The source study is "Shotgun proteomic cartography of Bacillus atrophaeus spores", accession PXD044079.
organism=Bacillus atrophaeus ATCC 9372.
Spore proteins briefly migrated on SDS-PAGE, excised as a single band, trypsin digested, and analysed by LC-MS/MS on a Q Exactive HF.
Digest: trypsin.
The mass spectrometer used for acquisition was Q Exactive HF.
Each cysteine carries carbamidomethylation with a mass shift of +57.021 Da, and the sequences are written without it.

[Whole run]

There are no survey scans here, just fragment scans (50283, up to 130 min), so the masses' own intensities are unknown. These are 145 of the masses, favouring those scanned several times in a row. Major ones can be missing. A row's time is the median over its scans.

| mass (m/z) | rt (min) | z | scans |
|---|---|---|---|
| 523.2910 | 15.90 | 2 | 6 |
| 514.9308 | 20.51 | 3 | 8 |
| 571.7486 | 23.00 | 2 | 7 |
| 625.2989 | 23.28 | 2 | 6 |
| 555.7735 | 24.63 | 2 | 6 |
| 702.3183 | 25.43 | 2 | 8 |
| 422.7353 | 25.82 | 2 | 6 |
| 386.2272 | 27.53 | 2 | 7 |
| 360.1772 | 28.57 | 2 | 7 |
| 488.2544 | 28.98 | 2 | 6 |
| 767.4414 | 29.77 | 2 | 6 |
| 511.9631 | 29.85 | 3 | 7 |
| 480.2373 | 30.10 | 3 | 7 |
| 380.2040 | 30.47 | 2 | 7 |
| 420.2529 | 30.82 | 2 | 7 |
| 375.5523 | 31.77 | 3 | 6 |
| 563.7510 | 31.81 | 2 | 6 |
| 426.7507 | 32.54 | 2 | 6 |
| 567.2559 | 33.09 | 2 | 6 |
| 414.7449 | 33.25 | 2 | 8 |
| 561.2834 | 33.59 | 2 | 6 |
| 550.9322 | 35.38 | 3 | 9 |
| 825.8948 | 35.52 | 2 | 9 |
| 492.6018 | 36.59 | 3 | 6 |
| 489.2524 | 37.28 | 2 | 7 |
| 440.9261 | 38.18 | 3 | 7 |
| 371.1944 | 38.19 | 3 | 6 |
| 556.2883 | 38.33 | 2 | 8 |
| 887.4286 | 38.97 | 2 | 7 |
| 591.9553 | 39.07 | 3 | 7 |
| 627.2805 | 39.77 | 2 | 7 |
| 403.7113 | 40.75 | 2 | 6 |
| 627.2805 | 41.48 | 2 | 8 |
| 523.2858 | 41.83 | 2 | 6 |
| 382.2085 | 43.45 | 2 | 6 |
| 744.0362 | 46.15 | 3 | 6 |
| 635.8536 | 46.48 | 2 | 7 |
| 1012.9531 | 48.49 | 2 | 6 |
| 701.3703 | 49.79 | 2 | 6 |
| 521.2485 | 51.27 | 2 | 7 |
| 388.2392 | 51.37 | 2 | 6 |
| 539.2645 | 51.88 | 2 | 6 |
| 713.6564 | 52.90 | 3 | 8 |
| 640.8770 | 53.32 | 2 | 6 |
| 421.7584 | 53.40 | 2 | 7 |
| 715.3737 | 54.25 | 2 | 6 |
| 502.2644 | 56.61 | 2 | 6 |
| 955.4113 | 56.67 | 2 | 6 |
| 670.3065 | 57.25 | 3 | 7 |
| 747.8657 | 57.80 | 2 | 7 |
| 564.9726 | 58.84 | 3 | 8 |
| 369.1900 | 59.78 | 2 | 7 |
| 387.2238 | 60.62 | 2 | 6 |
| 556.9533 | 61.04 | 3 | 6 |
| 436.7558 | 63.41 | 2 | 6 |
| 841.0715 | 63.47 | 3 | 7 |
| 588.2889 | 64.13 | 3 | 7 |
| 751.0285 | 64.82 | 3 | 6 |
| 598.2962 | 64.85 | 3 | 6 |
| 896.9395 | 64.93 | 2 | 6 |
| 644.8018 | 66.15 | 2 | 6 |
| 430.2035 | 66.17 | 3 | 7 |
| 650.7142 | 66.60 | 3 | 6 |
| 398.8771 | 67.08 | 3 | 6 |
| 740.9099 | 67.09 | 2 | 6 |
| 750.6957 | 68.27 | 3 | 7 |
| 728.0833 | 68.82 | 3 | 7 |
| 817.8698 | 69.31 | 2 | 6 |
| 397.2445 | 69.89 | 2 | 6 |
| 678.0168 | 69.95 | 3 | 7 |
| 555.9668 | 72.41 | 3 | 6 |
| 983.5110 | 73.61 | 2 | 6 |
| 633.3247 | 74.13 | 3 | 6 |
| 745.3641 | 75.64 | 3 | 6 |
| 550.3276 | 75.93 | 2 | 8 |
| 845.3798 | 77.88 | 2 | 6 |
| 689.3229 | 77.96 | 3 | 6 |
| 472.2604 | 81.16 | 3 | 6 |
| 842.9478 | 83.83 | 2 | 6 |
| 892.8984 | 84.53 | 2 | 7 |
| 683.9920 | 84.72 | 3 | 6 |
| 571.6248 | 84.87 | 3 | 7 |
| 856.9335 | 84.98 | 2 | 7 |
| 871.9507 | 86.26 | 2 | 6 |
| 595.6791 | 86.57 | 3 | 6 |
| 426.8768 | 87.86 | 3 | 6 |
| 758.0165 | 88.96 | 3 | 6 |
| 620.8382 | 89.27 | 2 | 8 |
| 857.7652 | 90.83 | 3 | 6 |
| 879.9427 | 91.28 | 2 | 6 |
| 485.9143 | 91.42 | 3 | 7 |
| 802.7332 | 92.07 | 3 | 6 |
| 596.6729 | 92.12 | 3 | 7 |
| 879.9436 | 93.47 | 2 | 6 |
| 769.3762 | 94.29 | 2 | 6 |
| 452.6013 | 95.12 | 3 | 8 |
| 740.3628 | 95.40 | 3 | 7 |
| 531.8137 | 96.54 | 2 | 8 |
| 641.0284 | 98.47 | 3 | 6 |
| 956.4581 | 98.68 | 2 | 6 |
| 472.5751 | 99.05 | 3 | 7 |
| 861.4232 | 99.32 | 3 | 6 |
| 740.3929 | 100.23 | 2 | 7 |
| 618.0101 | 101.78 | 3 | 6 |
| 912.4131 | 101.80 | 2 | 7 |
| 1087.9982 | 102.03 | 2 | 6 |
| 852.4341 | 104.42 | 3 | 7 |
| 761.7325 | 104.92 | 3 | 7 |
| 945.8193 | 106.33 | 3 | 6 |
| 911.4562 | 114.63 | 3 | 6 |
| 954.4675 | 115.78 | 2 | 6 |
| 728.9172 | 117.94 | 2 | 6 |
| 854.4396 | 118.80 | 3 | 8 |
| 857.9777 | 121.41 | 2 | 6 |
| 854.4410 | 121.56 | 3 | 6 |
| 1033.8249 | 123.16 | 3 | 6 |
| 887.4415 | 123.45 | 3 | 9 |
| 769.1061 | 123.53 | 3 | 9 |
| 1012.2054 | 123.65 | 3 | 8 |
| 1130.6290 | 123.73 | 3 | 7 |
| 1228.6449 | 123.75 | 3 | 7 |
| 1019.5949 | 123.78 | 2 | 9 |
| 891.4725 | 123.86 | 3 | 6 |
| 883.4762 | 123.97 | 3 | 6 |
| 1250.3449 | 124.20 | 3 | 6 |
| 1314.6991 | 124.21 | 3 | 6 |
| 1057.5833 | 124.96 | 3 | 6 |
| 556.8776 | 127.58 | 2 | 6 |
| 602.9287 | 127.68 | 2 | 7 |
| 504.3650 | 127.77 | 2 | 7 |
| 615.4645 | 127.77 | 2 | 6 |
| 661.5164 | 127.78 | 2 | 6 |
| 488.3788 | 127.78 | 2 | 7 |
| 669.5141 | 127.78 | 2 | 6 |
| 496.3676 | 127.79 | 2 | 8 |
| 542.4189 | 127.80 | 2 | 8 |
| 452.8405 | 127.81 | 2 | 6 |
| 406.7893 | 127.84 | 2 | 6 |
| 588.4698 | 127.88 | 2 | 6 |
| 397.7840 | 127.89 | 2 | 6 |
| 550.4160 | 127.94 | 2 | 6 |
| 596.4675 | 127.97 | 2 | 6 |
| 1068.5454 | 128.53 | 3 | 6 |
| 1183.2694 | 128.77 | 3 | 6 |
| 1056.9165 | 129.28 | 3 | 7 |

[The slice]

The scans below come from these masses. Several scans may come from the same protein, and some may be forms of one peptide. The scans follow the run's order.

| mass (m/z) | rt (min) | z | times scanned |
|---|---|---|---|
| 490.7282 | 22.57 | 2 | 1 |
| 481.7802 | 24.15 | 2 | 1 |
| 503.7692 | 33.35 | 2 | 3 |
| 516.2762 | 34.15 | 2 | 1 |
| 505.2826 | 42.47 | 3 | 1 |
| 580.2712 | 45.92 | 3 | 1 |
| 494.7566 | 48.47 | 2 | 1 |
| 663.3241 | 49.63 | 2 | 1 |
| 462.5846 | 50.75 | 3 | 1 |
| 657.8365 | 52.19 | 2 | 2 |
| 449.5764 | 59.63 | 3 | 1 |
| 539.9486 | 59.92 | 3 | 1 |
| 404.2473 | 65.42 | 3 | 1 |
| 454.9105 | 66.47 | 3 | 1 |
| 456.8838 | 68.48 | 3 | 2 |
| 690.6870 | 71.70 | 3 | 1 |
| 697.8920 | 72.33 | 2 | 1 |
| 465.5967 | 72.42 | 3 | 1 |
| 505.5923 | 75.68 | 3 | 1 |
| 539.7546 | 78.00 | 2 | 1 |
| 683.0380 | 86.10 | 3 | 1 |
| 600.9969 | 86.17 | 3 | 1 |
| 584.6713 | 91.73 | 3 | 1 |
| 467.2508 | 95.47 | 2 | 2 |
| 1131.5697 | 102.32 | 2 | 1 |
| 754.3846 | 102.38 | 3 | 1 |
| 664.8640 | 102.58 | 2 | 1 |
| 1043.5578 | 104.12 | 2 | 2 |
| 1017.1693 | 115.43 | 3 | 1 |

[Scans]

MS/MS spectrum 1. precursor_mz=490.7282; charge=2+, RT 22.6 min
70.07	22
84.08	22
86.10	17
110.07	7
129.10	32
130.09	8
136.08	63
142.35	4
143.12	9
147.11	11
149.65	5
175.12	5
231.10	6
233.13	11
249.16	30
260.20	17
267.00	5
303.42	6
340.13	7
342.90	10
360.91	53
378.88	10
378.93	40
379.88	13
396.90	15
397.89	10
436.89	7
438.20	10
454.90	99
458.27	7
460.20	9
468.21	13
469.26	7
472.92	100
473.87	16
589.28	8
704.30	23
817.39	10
Fragment ions: y1 = 147.11 | y5 = 589.28 | y6 = 704.30 | y7 = 817.39 | y1-H2O = 129.10 | y1-NH3 = 130.09 | a2 = 249.16 | internal-DSH = 340.13 | imm. K-NH3 = 84.08 | imm. L/I = 86.10 | imm. H = 110.07 | imm. Y = 136.08
Call: YLDSHMSK
Confidence: 0.99

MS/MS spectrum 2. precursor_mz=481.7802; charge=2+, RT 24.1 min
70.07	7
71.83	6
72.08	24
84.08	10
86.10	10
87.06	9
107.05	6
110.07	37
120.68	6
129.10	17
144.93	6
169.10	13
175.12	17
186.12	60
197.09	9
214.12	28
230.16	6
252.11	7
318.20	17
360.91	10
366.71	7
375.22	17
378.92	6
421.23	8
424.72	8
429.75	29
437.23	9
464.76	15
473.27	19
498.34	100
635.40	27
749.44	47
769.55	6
Fragment ions: y1 = 175.12 | y4 = 498.34 | y5 = 635.40 | y5²⁺ = 318.20 | y6 = 749.44 | y6²⁺ = 375.22 | b2 = 214.12 | y6-NH3²⁺ = 366.71 | b2-NH3 = 197.09 | a1 = 87.06 | a2 = 186.12 | parent-NH3²⁺ = 473.27 | internal-NH = 252.11 | imm. P = 70.07 | imm. V = 72.08 | imm. L/I = 86.10 | imm. H = 110.07
Call: NVNHPLIR
Confidence: 0.99

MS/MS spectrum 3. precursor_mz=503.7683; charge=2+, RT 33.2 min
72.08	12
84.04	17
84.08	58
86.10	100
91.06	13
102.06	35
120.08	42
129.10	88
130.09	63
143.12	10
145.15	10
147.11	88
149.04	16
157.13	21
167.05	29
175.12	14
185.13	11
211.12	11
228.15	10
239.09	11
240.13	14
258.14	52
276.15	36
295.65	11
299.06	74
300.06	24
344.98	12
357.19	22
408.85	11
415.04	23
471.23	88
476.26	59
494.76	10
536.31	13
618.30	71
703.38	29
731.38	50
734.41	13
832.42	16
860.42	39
Fragment ions: y1 = 147.11 | y2 = 276.15 | y4 = 536.31 | b2 = 228.15 | b4 = 471.23 | b5 = 618.30 | b6 = 731.38 | b7 = 860.42 | y1-H2O = 129.10 | y1-NH3 = 130.09 | y2-H2O = 258.14 | y7-H2O = 832.42 | b2-NH3 = 211.12 | b6-H2O²⁺ = 357.19 | a6 = 703.38 | imm. E-H2O = 84.04 | imm. K-NH3 = 84.08 | imm. L/I = 86.10 | imm. E = 102.06 | imm. F = 120.08
Call: RAQDFLEK
Confidence: 0.99

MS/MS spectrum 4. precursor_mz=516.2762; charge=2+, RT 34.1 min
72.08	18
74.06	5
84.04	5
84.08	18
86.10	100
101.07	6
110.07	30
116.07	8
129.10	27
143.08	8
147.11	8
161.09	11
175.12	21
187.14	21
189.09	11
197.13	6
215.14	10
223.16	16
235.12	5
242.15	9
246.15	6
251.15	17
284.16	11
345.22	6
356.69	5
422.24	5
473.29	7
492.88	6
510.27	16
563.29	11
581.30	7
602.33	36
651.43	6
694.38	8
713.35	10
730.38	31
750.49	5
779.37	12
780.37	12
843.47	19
Fragment ions: y1 = 175.12 | y2 = 246.15 | y3 = 345.22 | y4 = 473.29 | y5 = 602.33 | y6 = 730.38 | y7 = 843.47 | y7²⁺ = 422.24 | b2 = 189.09 | y6-NH3 = 713.35 | y6-H2O²⁺ = 356.69 | b3-H2O = 284.16 | a2 = 161.09 | internal-TL-CO = 187.14 | internal-TL-H2O = 197.13 | internal-TL = 215.14 | internal-LQ = 242.15 | imm. V = 72.08 | imm. T = 74.06 | imm. E-H2O = 84.04 | imm. L/I = 86.10 | imm. Q = 101.07
Call: STLQEQVAR
Confidence: 0.99
Likely co-fragmented peptide: KRPVIGVTLAPHEK, charge 3, m/z 515.65; its peaks: y1 = 147.11 | y4 = 510.27 | y5 = 581.30 | b6 = 651.43 | y6 = 694.38 | b7 = 750.49

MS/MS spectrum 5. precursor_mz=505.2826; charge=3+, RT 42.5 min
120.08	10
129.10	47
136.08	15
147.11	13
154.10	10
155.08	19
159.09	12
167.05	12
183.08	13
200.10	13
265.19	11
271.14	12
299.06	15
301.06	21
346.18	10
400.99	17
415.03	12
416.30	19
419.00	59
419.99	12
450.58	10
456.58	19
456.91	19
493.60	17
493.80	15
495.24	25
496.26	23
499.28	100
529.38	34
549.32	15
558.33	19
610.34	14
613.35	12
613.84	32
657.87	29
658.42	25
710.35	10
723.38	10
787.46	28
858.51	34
Fragment ions: y1 = 147.11 | y3 = 416.30 | y4 = 529.38 | y4²⁺ = 265.19 | y5 = 658.42 | y6 = 787.46 | y7 = 858.51 | y8²⁺ = 493.80 | y9²⁺ = 558.33 | y11²⁺ = 657.87 | b2 = 200.10 | b3 = 271.14 | y1-H2O = 129.10 | y9-H2O²⁺ = 549.32 | y10-H2O²⁺ = 613.35 | y10-NH3²⁺ = 613.84 | b2-NH3 = 183.08 | b7-NH3 = 710.35 | parent-H2O³⁺ = 499.28
Call: QAAQEKAEELLRK
Confidence: 0.99

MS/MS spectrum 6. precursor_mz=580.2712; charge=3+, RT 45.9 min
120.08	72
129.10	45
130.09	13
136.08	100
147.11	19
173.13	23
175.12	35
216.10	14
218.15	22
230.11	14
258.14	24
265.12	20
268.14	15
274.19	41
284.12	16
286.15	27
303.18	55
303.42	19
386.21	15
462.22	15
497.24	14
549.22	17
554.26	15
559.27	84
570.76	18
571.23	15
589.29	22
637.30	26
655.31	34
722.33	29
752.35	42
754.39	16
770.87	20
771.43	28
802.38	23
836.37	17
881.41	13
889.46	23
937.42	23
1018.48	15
Fragment ions: y1 = 147.11 | y4 = 462.22 | y5 = 559.27 | y6 = 722.33 | y7 = 836.37 | y8 = 937.42 | b4 = 497.24 | b5 = 554.26 | b6 = 655.31 | b7 = 802.38 | y1-H2O = 129.10 | y1-NH3 = 130.09 | y2-H2O = 258.14 | b2-NH3 = 268.14 | b6-H2O = 637.30 | internal-TN = 216.10 | internal-PGE = 284.12 | imm. F = 120.08 | imm. Y = 136.08
Call: QRPDGTFTNYPGEEK
Confidence: 0.99

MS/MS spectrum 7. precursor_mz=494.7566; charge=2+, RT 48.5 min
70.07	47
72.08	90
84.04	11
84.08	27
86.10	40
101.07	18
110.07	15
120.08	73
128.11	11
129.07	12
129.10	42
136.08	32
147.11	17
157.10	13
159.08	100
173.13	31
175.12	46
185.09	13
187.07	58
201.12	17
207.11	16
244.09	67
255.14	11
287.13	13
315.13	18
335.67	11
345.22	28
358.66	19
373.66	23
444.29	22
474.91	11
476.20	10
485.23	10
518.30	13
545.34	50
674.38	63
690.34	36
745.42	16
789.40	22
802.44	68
Fragment ions: y1 = 175.12 | y3 = 345.22 | y4 = 444.29 | y5 = 545.34 | y6 = 674.38 | y7 = 745.42 | y8 = 802.44 | b2 = 187.07 | b3 = 244.09 | b4 = 315.13 | a2 = 159.08 | a4 = 287.13 | internal-AG-CO = 101.07 | internal-AG = 129.07 | internal-VG-CO = 129.10 | internal-VG = 157.10 | internal-TV-CO = 173.13 | internal-TV = 201.12 | imm. V = 72.08 | imm. E-H2O = 84.04 | imm. L/I = 86.10
Call: DAGAETVGLR
Confidence: 0.99

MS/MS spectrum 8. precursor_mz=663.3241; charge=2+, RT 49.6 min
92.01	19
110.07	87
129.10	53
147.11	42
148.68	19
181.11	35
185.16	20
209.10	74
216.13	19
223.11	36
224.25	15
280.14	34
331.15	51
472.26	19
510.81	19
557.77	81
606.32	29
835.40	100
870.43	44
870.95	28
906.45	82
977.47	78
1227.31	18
Fragment ions: y1 = 147.11 | y8 = 835.40 | y9 = 906.45 | y10 = 977.47 | y11²⁺ = 557.77 | y1-H2O = 129.10 | y2-H2O = 216.13 | b3-H2O = 331.15 | internal-HA-CO = 181.11 | internal-HA = 209.10 | internal-HAA = 280.14 | imm. H = 110.07
Call: NPHAAPGGWGFSK
Confidence: 0.90

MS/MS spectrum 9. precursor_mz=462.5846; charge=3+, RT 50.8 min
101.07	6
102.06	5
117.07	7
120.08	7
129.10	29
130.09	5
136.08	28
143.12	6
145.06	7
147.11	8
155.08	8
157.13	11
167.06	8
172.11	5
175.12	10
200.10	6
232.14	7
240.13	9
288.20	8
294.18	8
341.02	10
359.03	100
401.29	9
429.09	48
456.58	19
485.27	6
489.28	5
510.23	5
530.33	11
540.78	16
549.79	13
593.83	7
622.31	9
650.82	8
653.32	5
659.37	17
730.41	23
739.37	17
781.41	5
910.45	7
Relative to scan 5, the neutral mass is about 128.09 Da lighter. The peaks in common include scan 5's b2. Moved by the same mass: that scan's y3 to 288.20 (y2 here), y4 to 401.29 (y3 here), y5 to 530.33 (y4 here), y6 to 659.37 (y5 here), y7 to 730.41 (y6 here).
Fragment ions: y1 = 175.12 | y2 = 288.20 | y3 = 401.29 | y4 = 530.33 | y5 = 659.37 | y6 = 730.41 | y10²⁺ = 593.83 | b2 = 200.10 | y8-H2O²⁺ = 485.27 | y9-NH3²⁺ = 549.79 | b5-H2O = 510.23 | a1 = 101.07 | a2 = 172.11 | parent-H2O³⁺ = 456.58 | imm. E = 102.06
Call: QAAQEKAEELLR
Confidence: 0.99

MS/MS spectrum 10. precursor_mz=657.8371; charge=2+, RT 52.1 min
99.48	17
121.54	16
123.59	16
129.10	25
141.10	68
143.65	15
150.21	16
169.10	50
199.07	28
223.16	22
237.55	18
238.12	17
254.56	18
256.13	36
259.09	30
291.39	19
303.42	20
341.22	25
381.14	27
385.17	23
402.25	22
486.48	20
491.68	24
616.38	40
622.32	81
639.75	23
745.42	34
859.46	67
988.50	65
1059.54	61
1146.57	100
Fragment ions: y3 = 402.25 | y5 = 616.38 | y6 = 745.42 | y7 = 859.46 | y8 = 988.50 | y9 = 1059.54 | y10 = 1146.57 | y11²⁺ = 622.32 | b2 = 169.10 | b3 = 256.13 | b3-H2O = 238.12 | a2 = 141.10 | internal-LLN = 341.22 | internal-PSAE = 385.17
Call: APSAENETLLNR
Confidence: 0.99

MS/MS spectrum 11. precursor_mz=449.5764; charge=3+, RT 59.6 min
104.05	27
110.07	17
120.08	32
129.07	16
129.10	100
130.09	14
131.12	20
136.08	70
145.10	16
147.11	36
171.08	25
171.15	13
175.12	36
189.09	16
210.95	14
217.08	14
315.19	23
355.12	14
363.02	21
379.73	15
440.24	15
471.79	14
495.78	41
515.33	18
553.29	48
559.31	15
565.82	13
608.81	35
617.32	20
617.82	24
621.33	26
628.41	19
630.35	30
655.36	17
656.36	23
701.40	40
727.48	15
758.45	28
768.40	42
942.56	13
Fragment ions: y1 = 175.12 | y4 = 515.33 | y5 = 630.35 | y6 = 758.45 | y6²⁺ = 379.73 | y8 = 942.56 | y8²⁺ = 471.79 | y10²⁺ = 565.82 | b2 = 217.08 | a2 = 189.09 | imm. M = 104.05
Call: TDGMALKDQLVR
Confidence: 0.99

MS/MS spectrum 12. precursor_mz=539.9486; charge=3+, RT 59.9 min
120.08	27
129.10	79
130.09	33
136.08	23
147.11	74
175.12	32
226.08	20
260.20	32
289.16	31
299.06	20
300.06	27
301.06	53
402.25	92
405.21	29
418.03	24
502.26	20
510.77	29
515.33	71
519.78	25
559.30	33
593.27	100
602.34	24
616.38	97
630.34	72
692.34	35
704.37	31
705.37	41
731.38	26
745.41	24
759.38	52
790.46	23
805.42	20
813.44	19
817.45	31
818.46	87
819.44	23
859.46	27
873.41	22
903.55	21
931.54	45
Against scan 10, the neutral mass is about 303.16 Da heavier. The peaks in common include scan 10's y3, y5, y6 and y7. Moved by the same mass: that scan's b3 to 559.30 (b5 here).
Fragment ions: y1 = 175.12 | y2 = 289.16 | y3 = 402.25 | y4 = 515.33 | y5 = 616.38 | y6 = 745.41 | y7 = 859.46 | b5 = 559.30 | b6 = 630.34 | b7 = 759.38 | a6 = 602.34 | a7 = 731.38 | imm. F = 120.08
Call: FRAPSAENETLLNR
Confidence: 0.99

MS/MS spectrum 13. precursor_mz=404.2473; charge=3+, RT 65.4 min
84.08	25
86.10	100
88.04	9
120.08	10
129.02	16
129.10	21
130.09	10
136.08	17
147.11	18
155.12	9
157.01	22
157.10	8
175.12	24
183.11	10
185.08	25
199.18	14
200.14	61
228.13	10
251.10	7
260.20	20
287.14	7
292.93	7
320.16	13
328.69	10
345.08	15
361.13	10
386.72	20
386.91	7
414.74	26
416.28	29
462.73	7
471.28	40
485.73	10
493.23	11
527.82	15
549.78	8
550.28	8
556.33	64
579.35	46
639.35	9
Fragment ions: y1 = 175.12 | y5²⁺ = 328.69 | y7²⁺ = 414.74 | y8²⁺ = 471.28 | y9²⁺ = 527.82 | y10²⁺ = 556.33 | b2 = 157.10 | y5-NH3 = 639.35 | a2 = 129.10 | imm. L/I = 86.10 | imm. D = 88.04
Call: VGLLTAPLRDR
Confidence: 0.99

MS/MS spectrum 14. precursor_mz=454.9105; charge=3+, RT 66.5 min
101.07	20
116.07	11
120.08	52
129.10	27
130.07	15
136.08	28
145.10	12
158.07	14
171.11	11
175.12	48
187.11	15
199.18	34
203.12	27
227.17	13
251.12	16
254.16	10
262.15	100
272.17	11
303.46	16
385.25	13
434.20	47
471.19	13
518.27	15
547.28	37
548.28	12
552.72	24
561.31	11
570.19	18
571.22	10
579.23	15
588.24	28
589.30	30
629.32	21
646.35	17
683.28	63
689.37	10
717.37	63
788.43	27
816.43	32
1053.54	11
Fragment ions: y1 = 175.12 | y2 = 262.15 | y4 = 434.20 | y5 = 547.28 | y6 = 646.35 | b4 = 518.27 | b5 = 589.30 | b6 = 717.37 | b7 = 816.43 | y6-NH3 = 629.32 | b2-NH3²⁺ = 120.08 | a5 = 561.31 | a6 = 689.37 | a7 = 788.43 | internal-LG = 171.11 | imm. Q = 101.07
Call: VRDFAQVLGDSR
Confidence: 0.99

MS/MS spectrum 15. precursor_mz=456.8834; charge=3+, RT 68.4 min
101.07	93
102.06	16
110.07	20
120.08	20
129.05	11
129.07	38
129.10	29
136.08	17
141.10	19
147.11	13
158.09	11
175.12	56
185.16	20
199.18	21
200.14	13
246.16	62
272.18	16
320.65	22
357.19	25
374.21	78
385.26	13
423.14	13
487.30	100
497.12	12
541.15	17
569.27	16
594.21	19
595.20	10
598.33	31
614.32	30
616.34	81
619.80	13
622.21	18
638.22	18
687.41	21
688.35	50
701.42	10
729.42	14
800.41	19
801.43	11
Fragment ions: none
Call: no peptide assigned

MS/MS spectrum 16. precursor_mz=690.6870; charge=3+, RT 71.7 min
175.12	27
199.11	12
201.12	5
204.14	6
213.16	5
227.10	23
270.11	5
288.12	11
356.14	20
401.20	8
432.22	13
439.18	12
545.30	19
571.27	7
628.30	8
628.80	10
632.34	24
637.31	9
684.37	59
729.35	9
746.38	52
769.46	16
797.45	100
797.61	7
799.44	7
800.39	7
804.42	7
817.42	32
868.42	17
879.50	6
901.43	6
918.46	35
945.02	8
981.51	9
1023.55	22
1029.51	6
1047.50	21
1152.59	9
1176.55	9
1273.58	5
Fragment ions: y1 = 175.12 | y3 = 432.22 | y4 = 545.30 | y5 = 632.34 | y6 = 746.38 | y7 = 817.42 | y8 = 918.46 | y9 = 1047.50 | y10 = 1176.55 | y11 = 1273.58 | y11²⁺ = 637.31 | b6 = 684.37 | b7 = 797.45 | b9 = 1023.55 | b10 = 1152.59 | y6-NH3 = 729.35 | y7-NH3 = 800.39 | y8-NH3 = 901.43 | y11-H2O²⁺ = 628.30 | a7 = 769.46 | internal-PE-CO = 199.11 | internal-SL = 201.12 | internal-PE = 227.10 | internal-PEE = 356.14 | y11-H2O²⁺ isotope = 628.80
Call: LLDRGEIPEETANSLQER
Confidence: 0.99

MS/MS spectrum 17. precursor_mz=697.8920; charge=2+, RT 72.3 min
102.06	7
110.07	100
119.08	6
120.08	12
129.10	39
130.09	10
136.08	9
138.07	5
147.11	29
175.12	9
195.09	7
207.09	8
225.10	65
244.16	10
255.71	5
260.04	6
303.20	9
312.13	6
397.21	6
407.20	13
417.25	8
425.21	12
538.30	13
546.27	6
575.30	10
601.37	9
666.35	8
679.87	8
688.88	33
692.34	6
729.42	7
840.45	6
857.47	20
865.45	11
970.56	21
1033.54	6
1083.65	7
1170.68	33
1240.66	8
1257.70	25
Fragment ions: y1 = 147.11 | y3 = 303.20 | y4 = 417.25 | y6 = 601.37 | y7 = 729.42 | y8 = 857.47 | y9 = 970.56 | y10 = 1083.65 | y11 = 1170.68 | y12 = 1257.70 | b2 = 225.10 | b3 = 312.13 | b4 = 425.21 | b5 = 538.30 | b6 = 666.35 | b8 = 865.45 | b11²⁺ = 575.30 | y1-H2O = 129.10 | y1-NH3 = 130.09 | y8-NH3 = 840.45 | b2-H2O = 207.09 | b4-H2O = 407.20 | parent-H2O²⁺ = 688.88 | imm. H = 110.07
Call: HSSIIQQALNGVK
Confidence: 0.99

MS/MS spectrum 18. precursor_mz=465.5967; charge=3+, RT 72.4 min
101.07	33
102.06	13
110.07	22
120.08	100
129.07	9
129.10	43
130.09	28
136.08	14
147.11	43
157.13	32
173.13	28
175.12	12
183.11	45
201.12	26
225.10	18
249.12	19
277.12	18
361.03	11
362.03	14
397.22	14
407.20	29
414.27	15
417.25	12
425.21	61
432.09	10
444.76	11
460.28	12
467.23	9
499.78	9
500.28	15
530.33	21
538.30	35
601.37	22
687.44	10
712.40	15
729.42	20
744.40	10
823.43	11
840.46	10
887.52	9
Same neutral mass as scan 17, in a different charge state and at about the same time. Recurring here: scan 17's b2, b4, b5, y1, y4, y6 and y7.
Fragment ions: y1 = 147.11 | y4 = 417.25 | y5 = 530.33 | y6 = 601.37 | y7 = 729.42 | b2 = 225.10 | b4 = 425.21 | b5 = 538.30 | y1-H2O = 129.10 | y1-NH3 = 130.09 | y7-NH3 = 712.40 | y8-NH3 = 840.46 | b4-H2O = 407.20 | a4 = 397.22 | imm. Q = 101.07 | imm. H = 110.07
Call: HSSIIQQALNGVK
Confidence: 0.99

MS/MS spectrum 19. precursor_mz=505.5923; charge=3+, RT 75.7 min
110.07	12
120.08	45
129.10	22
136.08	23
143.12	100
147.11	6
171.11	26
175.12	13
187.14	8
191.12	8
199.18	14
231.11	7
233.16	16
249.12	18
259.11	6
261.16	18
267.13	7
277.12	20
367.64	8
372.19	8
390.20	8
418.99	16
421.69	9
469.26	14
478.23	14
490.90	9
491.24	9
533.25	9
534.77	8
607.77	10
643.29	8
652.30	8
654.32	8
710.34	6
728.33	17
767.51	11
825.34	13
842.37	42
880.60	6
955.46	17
Fragment ions: y1 = 147.11 | y2 = 261.16 | y6 = 728.33 | y7 = 842.37 | y7²⁺ = 421.69 | y8 = 955.46 | y8²⁺ = 478.23 | y9²⁺ = 534.77 | b2 = 171.11 | y1-H2O = 129.10 | y7-NH3 = 825.34 | a2 = 143.12 | internal-EF-CO = 249.12 | internal-EF-H2O = 259.11 | internal-EF = 277.12 | internal-LEF-H2O = 372.19 | internal-LEF = 390.20 | imm. H = 110.07 | imm. F = 120.08
Call: GLEFLINSENHNK
Confidence: 0.99

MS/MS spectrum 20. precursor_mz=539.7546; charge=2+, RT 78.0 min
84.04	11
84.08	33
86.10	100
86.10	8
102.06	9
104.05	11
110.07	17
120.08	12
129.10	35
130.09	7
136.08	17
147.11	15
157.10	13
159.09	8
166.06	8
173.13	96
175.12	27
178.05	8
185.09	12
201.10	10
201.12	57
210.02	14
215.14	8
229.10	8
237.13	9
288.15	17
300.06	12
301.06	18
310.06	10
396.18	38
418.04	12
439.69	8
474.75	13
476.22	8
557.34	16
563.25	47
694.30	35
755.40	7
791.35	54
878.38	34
Fragment ions: y1 = 175.12 | y3 = 476.22 | y4 = 563.25 | y5 = 694.30 | y6 = 791.35 | y6²⁺ = 396.18 | y7 = 878.38 | y7²⁺ = 439.69 | b2 = 201.12 | b3 = 288.15 | a2 = 173.13 | internal-SP-CO = 157.10 | internal-SP = 185.09 | internal-PM-CO = 201.10 | internal-PM = 229.10 | imm. L/I = 86.10 | imm. M = 104.05 | imm. W = 159.09
Call: SLSPMSWDR
Confidence: 0.99

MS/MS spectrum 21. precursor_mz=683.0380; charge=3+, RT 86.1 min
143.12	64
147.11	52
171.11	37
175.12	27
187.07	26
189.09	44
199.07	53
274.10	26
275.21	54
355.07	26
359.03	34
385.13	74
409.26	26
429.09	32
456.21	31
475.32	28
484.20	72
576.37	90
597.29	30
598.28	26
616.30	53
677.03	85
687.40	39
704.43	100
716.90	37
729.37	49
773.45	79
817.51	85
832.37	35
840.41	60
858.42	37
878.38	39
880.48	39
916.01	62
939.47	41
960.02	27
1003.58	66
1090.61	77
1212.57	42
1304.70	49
Fragment ions: y1 = 147.11 | y2 = 275.21 | y4 = 475.32 | y5 = 576.37 | y6 = 704.43 | y7 = 817.51 | y7²⁺ = 409.26 | y9 = 1003.58 | y10 = 1090.61 | y12 = 1304.70 | y13²⁺ = 716.90 | y14²⁺ = 773.45 | y16²⁺ = 880.48 | y17²⁺ = 916.01 | b8 = 858.42 | y6-NH3 = 687.40 | b2-H2O = 199.07 | b4-H2O = 385.13 | b5-H2O = 484.20 | b6-H2O = 597.29 | b8-H2O = 840.41 | b9-H2O = 939.47 | b12-H2O = 1212.57 | a2 = 189.09 | parent-H2O³⁺ = 677.03 | internal-AD = 187.07 | internal-SAD = 274.10
Call: ESADVIKDVSGELQTSIKK
Confidence: 0.99

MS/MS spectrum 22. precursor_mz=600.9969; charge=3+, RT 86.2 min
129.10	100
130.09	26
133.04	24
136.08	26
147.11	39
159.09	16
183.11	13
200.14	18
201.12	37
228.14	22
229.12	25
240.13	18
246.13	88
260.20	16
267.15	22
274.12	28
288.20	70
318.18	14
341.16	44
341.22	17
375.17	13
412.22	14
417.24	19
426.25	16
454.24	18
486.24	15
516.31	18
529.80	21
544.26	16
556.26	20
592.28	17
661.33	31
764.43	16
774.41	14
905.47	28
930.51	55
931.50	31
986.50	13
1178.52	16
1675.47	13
Fragment ions: y1 = 147.11 | y2 = 260.20 | y9 = 930.51 | y10²⁺ = 529.80 | y14²⁺ = 764.43 | b2 = 274.12 | y1-H2O = 129.10 | y1-NH3 = 130.09 | a1 = 133.04 | a2 = 246.13 | internal-LNL = 341.22
Call: CLNLLEKPNGGTIMIK
Confidence: 0.90

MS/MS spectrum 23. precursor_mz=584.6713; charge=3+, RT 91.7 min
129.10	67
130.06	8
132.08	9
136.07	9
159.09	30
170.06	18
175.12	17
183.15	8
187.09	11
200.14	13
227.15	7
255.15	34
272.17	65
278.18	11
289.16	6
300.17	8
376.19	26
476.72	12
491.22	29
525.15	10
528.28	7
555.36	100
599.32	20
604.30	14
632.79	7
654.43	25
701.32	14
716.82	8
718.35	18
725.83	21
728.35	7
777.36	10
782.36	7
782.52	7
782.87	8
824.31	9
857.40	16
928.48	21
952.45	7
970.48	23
Fragment ions: y1 = 175.12 | y5 = 555.36 | y5²⁺ = 278.18 | y6 = 654.43 | y7 = 782.52 | b6 = 528.28 | b8 = 728.35 | b9 = 857.40 | b10 = 970.48
Call: GGGDKLAEELKVPLLGR
Confidence: 0.99

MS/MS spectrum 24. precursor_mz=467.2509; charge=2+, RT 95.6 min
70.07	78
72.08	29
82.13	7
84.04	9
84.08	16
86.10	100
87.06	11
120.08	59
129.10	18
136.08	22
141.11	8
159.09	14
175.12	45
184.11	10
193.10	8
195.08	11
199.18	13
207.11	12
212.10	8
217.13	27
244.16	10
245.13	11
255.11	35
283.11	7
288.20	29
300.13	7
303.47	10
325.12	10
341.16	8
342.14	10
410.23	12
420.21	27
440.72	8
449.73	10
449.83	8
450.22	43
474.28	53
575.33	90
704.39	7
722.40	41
Fragment ions: y1 = 175.12 | y2 = 288.20 | y3 = 474.28 | y4 = 575.33 | y5 = 722.40 | y6²⁺ = 410.23 | b2 = 212.10 | y5-H2O = 704.39 | b2-NH3 = 195.08 | b3-H2O = 341.16 | b3-NH3 = 342.14 | a1 = 87.06 | a2 = 184.11 | internal-PF-CO = 217.13 | internal-PF = 245.13 | imm. P = 70.07 | imm. L/I = 86.10 | imm. F = 120.08 | imm. W = 159.09
Call: NPFTWLR
Confidence: 0.99

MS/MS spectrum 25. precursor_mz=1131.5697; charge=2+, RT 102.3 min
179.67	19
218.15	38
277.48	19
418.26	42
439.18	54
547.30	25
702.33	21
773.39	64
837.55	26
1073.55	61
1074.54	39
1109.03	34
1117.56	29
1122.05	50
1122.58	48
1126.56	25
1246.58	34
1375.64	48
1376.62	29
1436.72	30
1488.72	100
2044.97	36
Fragment ions: y2 = 218.15 | y4 = 418.26 | y5 = 547.30 | y7 = 773.39 | y20²⁺ = 1073.55 | b11 = 1117.56 | b13 = 1375.64 | b14 = 1488.72 | y10-H2O = 1126.56
Call: DAGAETVGLRFEELPEETVAK picked at isotope +1
Confidence: 0.90

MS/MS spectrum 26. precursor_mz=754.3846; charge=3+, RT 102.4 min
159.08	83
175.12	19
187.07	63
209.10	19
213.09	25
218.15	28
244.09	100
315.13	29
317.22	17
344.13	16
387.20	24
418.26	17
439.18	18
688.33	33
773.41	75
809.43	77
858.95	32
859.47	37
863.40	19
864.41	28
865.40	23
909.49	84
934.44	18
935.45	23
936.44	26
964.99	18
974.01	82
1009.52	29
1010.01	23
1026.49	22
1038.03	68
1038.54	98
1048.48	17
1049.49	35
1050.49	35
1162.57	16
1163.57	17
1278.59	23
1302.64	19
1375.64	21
Compared with scan 7, the neutral mass is about 1272.63 Da heavier. Shared peaks include scan 7's b2, b3 and b4.
Fragment ions: y2 = 218.15 | y3 = 317.22 | y4 = 418.26 | y7 = 773.41 | y7²⁺ = 387.20 | y14²⁺ = 809.43 | y15²⁺ = 858.95 | y16²⁺ = 909.49 | y17²⁺ = 974.01 | y18²⁺ = 1009.52 | y19²⁺ = 1038.03 | b2 = 187.07 | b3 = 244.09 | b4 = 315.13 | b13 = 1375.64 | b13²⁺ = 688.33 | y17-H2O²⁺ = 964.99 | b20-NH3²⁺ = 1049.49 | a2 = 159.08 | y19²⁺ isotope = 1038.54
Call: DAGAETVGLRFEELPEETVAK
Confidence: 0.99

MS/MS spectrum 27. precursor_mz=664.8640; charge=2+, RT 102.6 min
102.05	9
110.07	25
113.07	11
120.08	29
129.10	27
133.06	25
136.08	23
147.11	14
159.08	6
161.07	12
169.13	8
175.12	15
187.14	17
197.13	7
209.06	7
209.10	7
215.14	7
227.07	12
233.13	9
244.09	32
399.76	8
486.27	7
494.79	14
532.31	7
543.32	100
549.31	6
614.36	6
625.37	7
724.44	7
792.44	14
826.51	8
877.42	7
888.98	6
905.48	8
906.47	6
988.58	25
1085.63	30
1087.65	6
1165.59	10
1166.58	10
Fragment ions: y1 = 147.11 | y6 = 532.31 | y10 = 988.58 | y10²⁺ = 494.79 | y11 = 1085.63 | y11²⁺ = 543.32 | b2 = 244.09 | y1-H2O = 129.10 | b2-NH3 = 227.07 | b12-NH3 = 1165.59 | internal-AS = 159.08 | internal-PV-CO = 169.13 | internal-PV = 197.13 | internal-PPVFLA = 625.37 | imm. F = 120.08
Call: DQPPVFLAVASGK
Confidence: 0.90

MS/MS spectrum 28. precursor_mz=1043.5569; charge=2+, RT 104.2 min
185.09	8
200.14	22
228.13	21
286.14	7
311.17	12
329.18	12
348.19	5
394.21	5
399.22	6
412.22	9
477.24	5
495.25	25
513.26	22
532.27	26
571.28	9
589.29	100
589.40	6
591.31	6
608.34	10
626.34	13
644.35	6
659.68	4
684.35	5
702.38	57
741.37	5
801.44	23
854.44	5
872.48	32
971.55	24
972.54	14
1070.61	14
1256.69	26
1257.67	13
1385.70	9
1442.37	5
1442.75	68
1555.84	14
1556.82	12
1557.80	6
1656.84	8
Fragment ions: y4 = 348.19 | y6 = 532.27 | y7 = 589.29 | y8 = 702.38 | y9 = 801.44 | y10 = 872.48 | y11 = 971.55 | y12 = 1070.61 | y14 = 1256.69 | y16 = 1442.75 | y17 = 1555.84 | b2 = 228.13 | b3 = 329.18 | b6 = 644.35 | y7-H2O = 571.28 | b3-H2O = 311.17 | b4-H2O = 412.22 | b5-H2O = 513.26 | b6-H2O = 626.34 | b7-NH3 = 684.35 | a2 = 200.14 | internal-PS = 185.09 | internal-GEV = 286.14 | internal-EVVA = 399.22
Call: NITTTIGEGEVVAVIGPSGSGK
Confidence: 0.99

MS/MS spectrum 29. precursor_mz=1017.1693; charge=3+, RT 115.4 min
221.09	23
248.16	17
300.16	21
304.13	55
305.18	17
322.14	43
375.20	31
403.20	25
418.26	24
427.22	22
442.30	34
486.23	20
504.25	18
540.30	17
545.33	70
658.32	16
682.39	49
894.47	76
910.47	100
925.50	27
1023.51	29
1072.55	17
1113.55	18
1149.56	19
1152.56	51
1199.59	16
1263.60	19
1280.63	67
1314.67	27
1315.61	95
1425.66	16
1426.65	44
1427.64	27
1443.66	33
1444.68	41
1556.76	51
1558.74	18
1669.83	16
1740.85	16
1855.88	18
Fragment ions: y2 = 248.16 | y5 = 545.33 | y6 = 682.39 | y8 = 894.47 | y9 = 1023.51 | y10 = 1152.56 | y11 = 1315.61 | y11²⁺ = 658.32 | y12 = 1443.66 | y13 = 1556.76 | y14 = 1669.83 | y15 = 1740.85 | y16 = 1855.88 | y19²⁺ = 1113.55 | y21²⁺ = 1199.59 | y22²⁺ = 1263.60 | b2 = 221.09 | b3 = 322.14 | y12-H2O = 1425.66 | y12-NH3 = 1426.65 | b3-H2O = 304.13 | b4-H2O = 403.20 | b5-H2O = 504.25 | internal-ALD = 300.16 | internal-WALD = 486.23
Call: YGTVTQTAWALDALLQYEEPDHPSITK picked at isotope +2
Confidence: 0.65
Runners-up: YGTVTQ(+0.98)TAWALDALLQYEEPDHPSITK picked at isotope +1 - 0.35
The 1 Da shift has two readings: isotope or deamidation.

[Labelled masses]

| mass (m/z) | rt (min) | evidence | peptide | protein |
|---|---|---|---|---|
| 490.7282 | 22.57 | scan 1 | YLDSHMSK | Squalene-hopene cyclase (A0ABM5LXG9) |
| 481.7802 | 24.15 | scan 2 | NVNHPLIR | Squalene-hopene cyclase (A0ABM5LXG9) |
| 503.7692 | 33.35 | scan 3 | RAQDFLEK | High affinity arginine ABC transporter (ATP-binding protein) (A0ABM5LYL3) |
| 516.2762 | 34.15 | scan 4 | STLQEQVAR | Squalene-hopene cyclase (A0ABM5LXG9) |
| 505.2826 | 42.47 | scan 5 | QAAQEKAEELLRK | High affinity arginine ABC transporter (ATP-binding protein) (A0ABM5LYL3) |
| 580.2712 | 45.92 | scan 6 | QRPDGTFTNYPGEEK | Squalene-hopene cyclase (A0ABM5LXG9) |
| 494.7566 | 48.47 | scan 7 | DAGAETVGLR | Iron-sulfur cluster carrier protein (A0ABN3ZG69) |
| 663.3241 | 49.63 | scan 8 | NPHAAPGGWGFSK | Squalene-hopene cyclase (A0ABM5LXG9) |
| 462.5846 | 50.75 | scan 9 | QAAQEKAEELLR | High affinity arginine ABC transporter (ATP-binding protein) (A0ABM5LYL3) |
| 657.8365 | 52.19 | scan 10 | APSAENETLLNR | Iron-sulfur cluster carrier protein (A0ABN3ZG69) |
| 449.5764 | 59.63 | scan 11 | TDGMALKDQLVR | YtxH domain-containing protein (A0ABM5LUE9) |
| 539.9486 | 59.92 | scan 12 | FRAPSAENETLLNR | Iron-sulfur cluster carrier protein (A0ABN3ZG69) |
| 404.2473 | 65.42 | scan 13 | VGLLTAPLRDR | ruvB |
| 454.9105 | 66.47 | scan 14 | VRDFAQVLGDSR | ruvB |
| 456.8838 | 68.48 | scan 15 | no label | - |
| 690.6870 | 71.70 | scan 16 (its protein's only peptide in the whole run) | LLDRGEIPEETANSLQER | Na+/H+ antiporter (A0ABM5M1C2) (rests on one peptide) |
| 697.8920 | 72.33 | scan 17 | HSSIIQQALNGVK | Squalene-hopene cyclase (A0ABM5LXG9) |
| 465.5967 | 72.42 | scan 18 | HSSIIQQALNGVK | Squalene-hopene cyclase (A0ABM5LXG9) |
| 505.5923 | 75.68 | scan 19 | GLEFLINSENHNK | Squalene-hopene cyclase (A0ABM5LXG9) |
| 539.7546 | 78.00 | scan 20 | SLSPMSWDR | Squalene-hopene cyclase (A0ABM5LXG9) |
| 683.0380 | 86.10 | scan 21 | ESADVIKDVSGELQTSIKK | YtxH domain-containing protein (A0ABM5LUE9) |
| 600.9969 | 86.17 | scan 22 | CLNLLEKPNGGTIMIK | High affinity arginine ABC transporter (ATP-binding protein) (A0ABM5LYL3) |
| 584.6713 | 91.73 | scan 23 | GGGDKLAEELKVPLLGR | Iron-sulfur cluster carrier protein (A0ABN3ZG69) |
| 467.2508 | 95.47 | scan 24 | NPFTWLR | Squalene-hopene cyclase (A0ABM5LXG9) |
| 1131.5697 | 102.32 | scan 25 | DAGAETVGLRFEELPEETVAK picked at isotope +1 | Iron-sulfur cluster carrier protein (A0ABN3ZG69) |
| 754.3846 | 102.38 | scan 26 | DAGAETVGLRFEELPEETVAK | Iron-sulfur cluster carrier protein (A0ABN3ZG69) |
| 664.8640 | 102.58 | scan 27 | DQPPVFLAVASGK | Iron-sulfur cluster carrier protein (A0ABN3ZG69) |
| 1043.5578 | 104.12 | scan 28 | NITTTIGEGEVVAVIGPSGSGK | High affinity arginine ABC transporter (ATP-binding protein) (A0ABM5LYL3) |
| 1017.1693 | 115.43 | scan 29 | YGTVTQTAWALDALLQYEEPDHPSITK picked at isotope +2 (uncertain) | Squalene-hopene cyclase (A0ABM5LXG9) |

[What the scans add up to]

- Scans 1, 2, 4, 6, 8, 17, 18, 19, 20, 24 and 29: 10 peptides of Squalene-hopene cyclase (BATR1942_08330, A0ABM5LXG9). These scans cover residues 2-10, 70-84, 196-210, 280-292, 355-367, 388-396, 417-424 and 546-585 of its 629 residues.
- Scans 3, 5, 9, 22 and 28: 5 peptides of High affinity arginine ABC transporter (ATP-binding protein) (BATR1942_10290, A0ABM5LYL3). These scans cover residues 19-40, 46-61, 111-123 and 231-238 of its 240 residues.
- Scans 7, 10, 12, 23, 25, 26 and 27: 6 peptides of Iron-sulfur cluster carrier protein (BATR1942_19385, A0ABN3ZG69). These scans cover residues 68-115 and 293-309 of its 352 residues.
- Scans 11 and 21: 2 peptides of YtxH domain-containing protein (BATR1942_02625, A0ABM5LUE9). These scans cover residues 53-64 and 68-86 of its 118 residues.
- Scans 13 and 14: 2 peptides of Holliday junction branch migration complex subunit RuvB (ruvB, A0ABM5LZR4). These scans cover residues 162-172 and 228-239 of its 334 residues.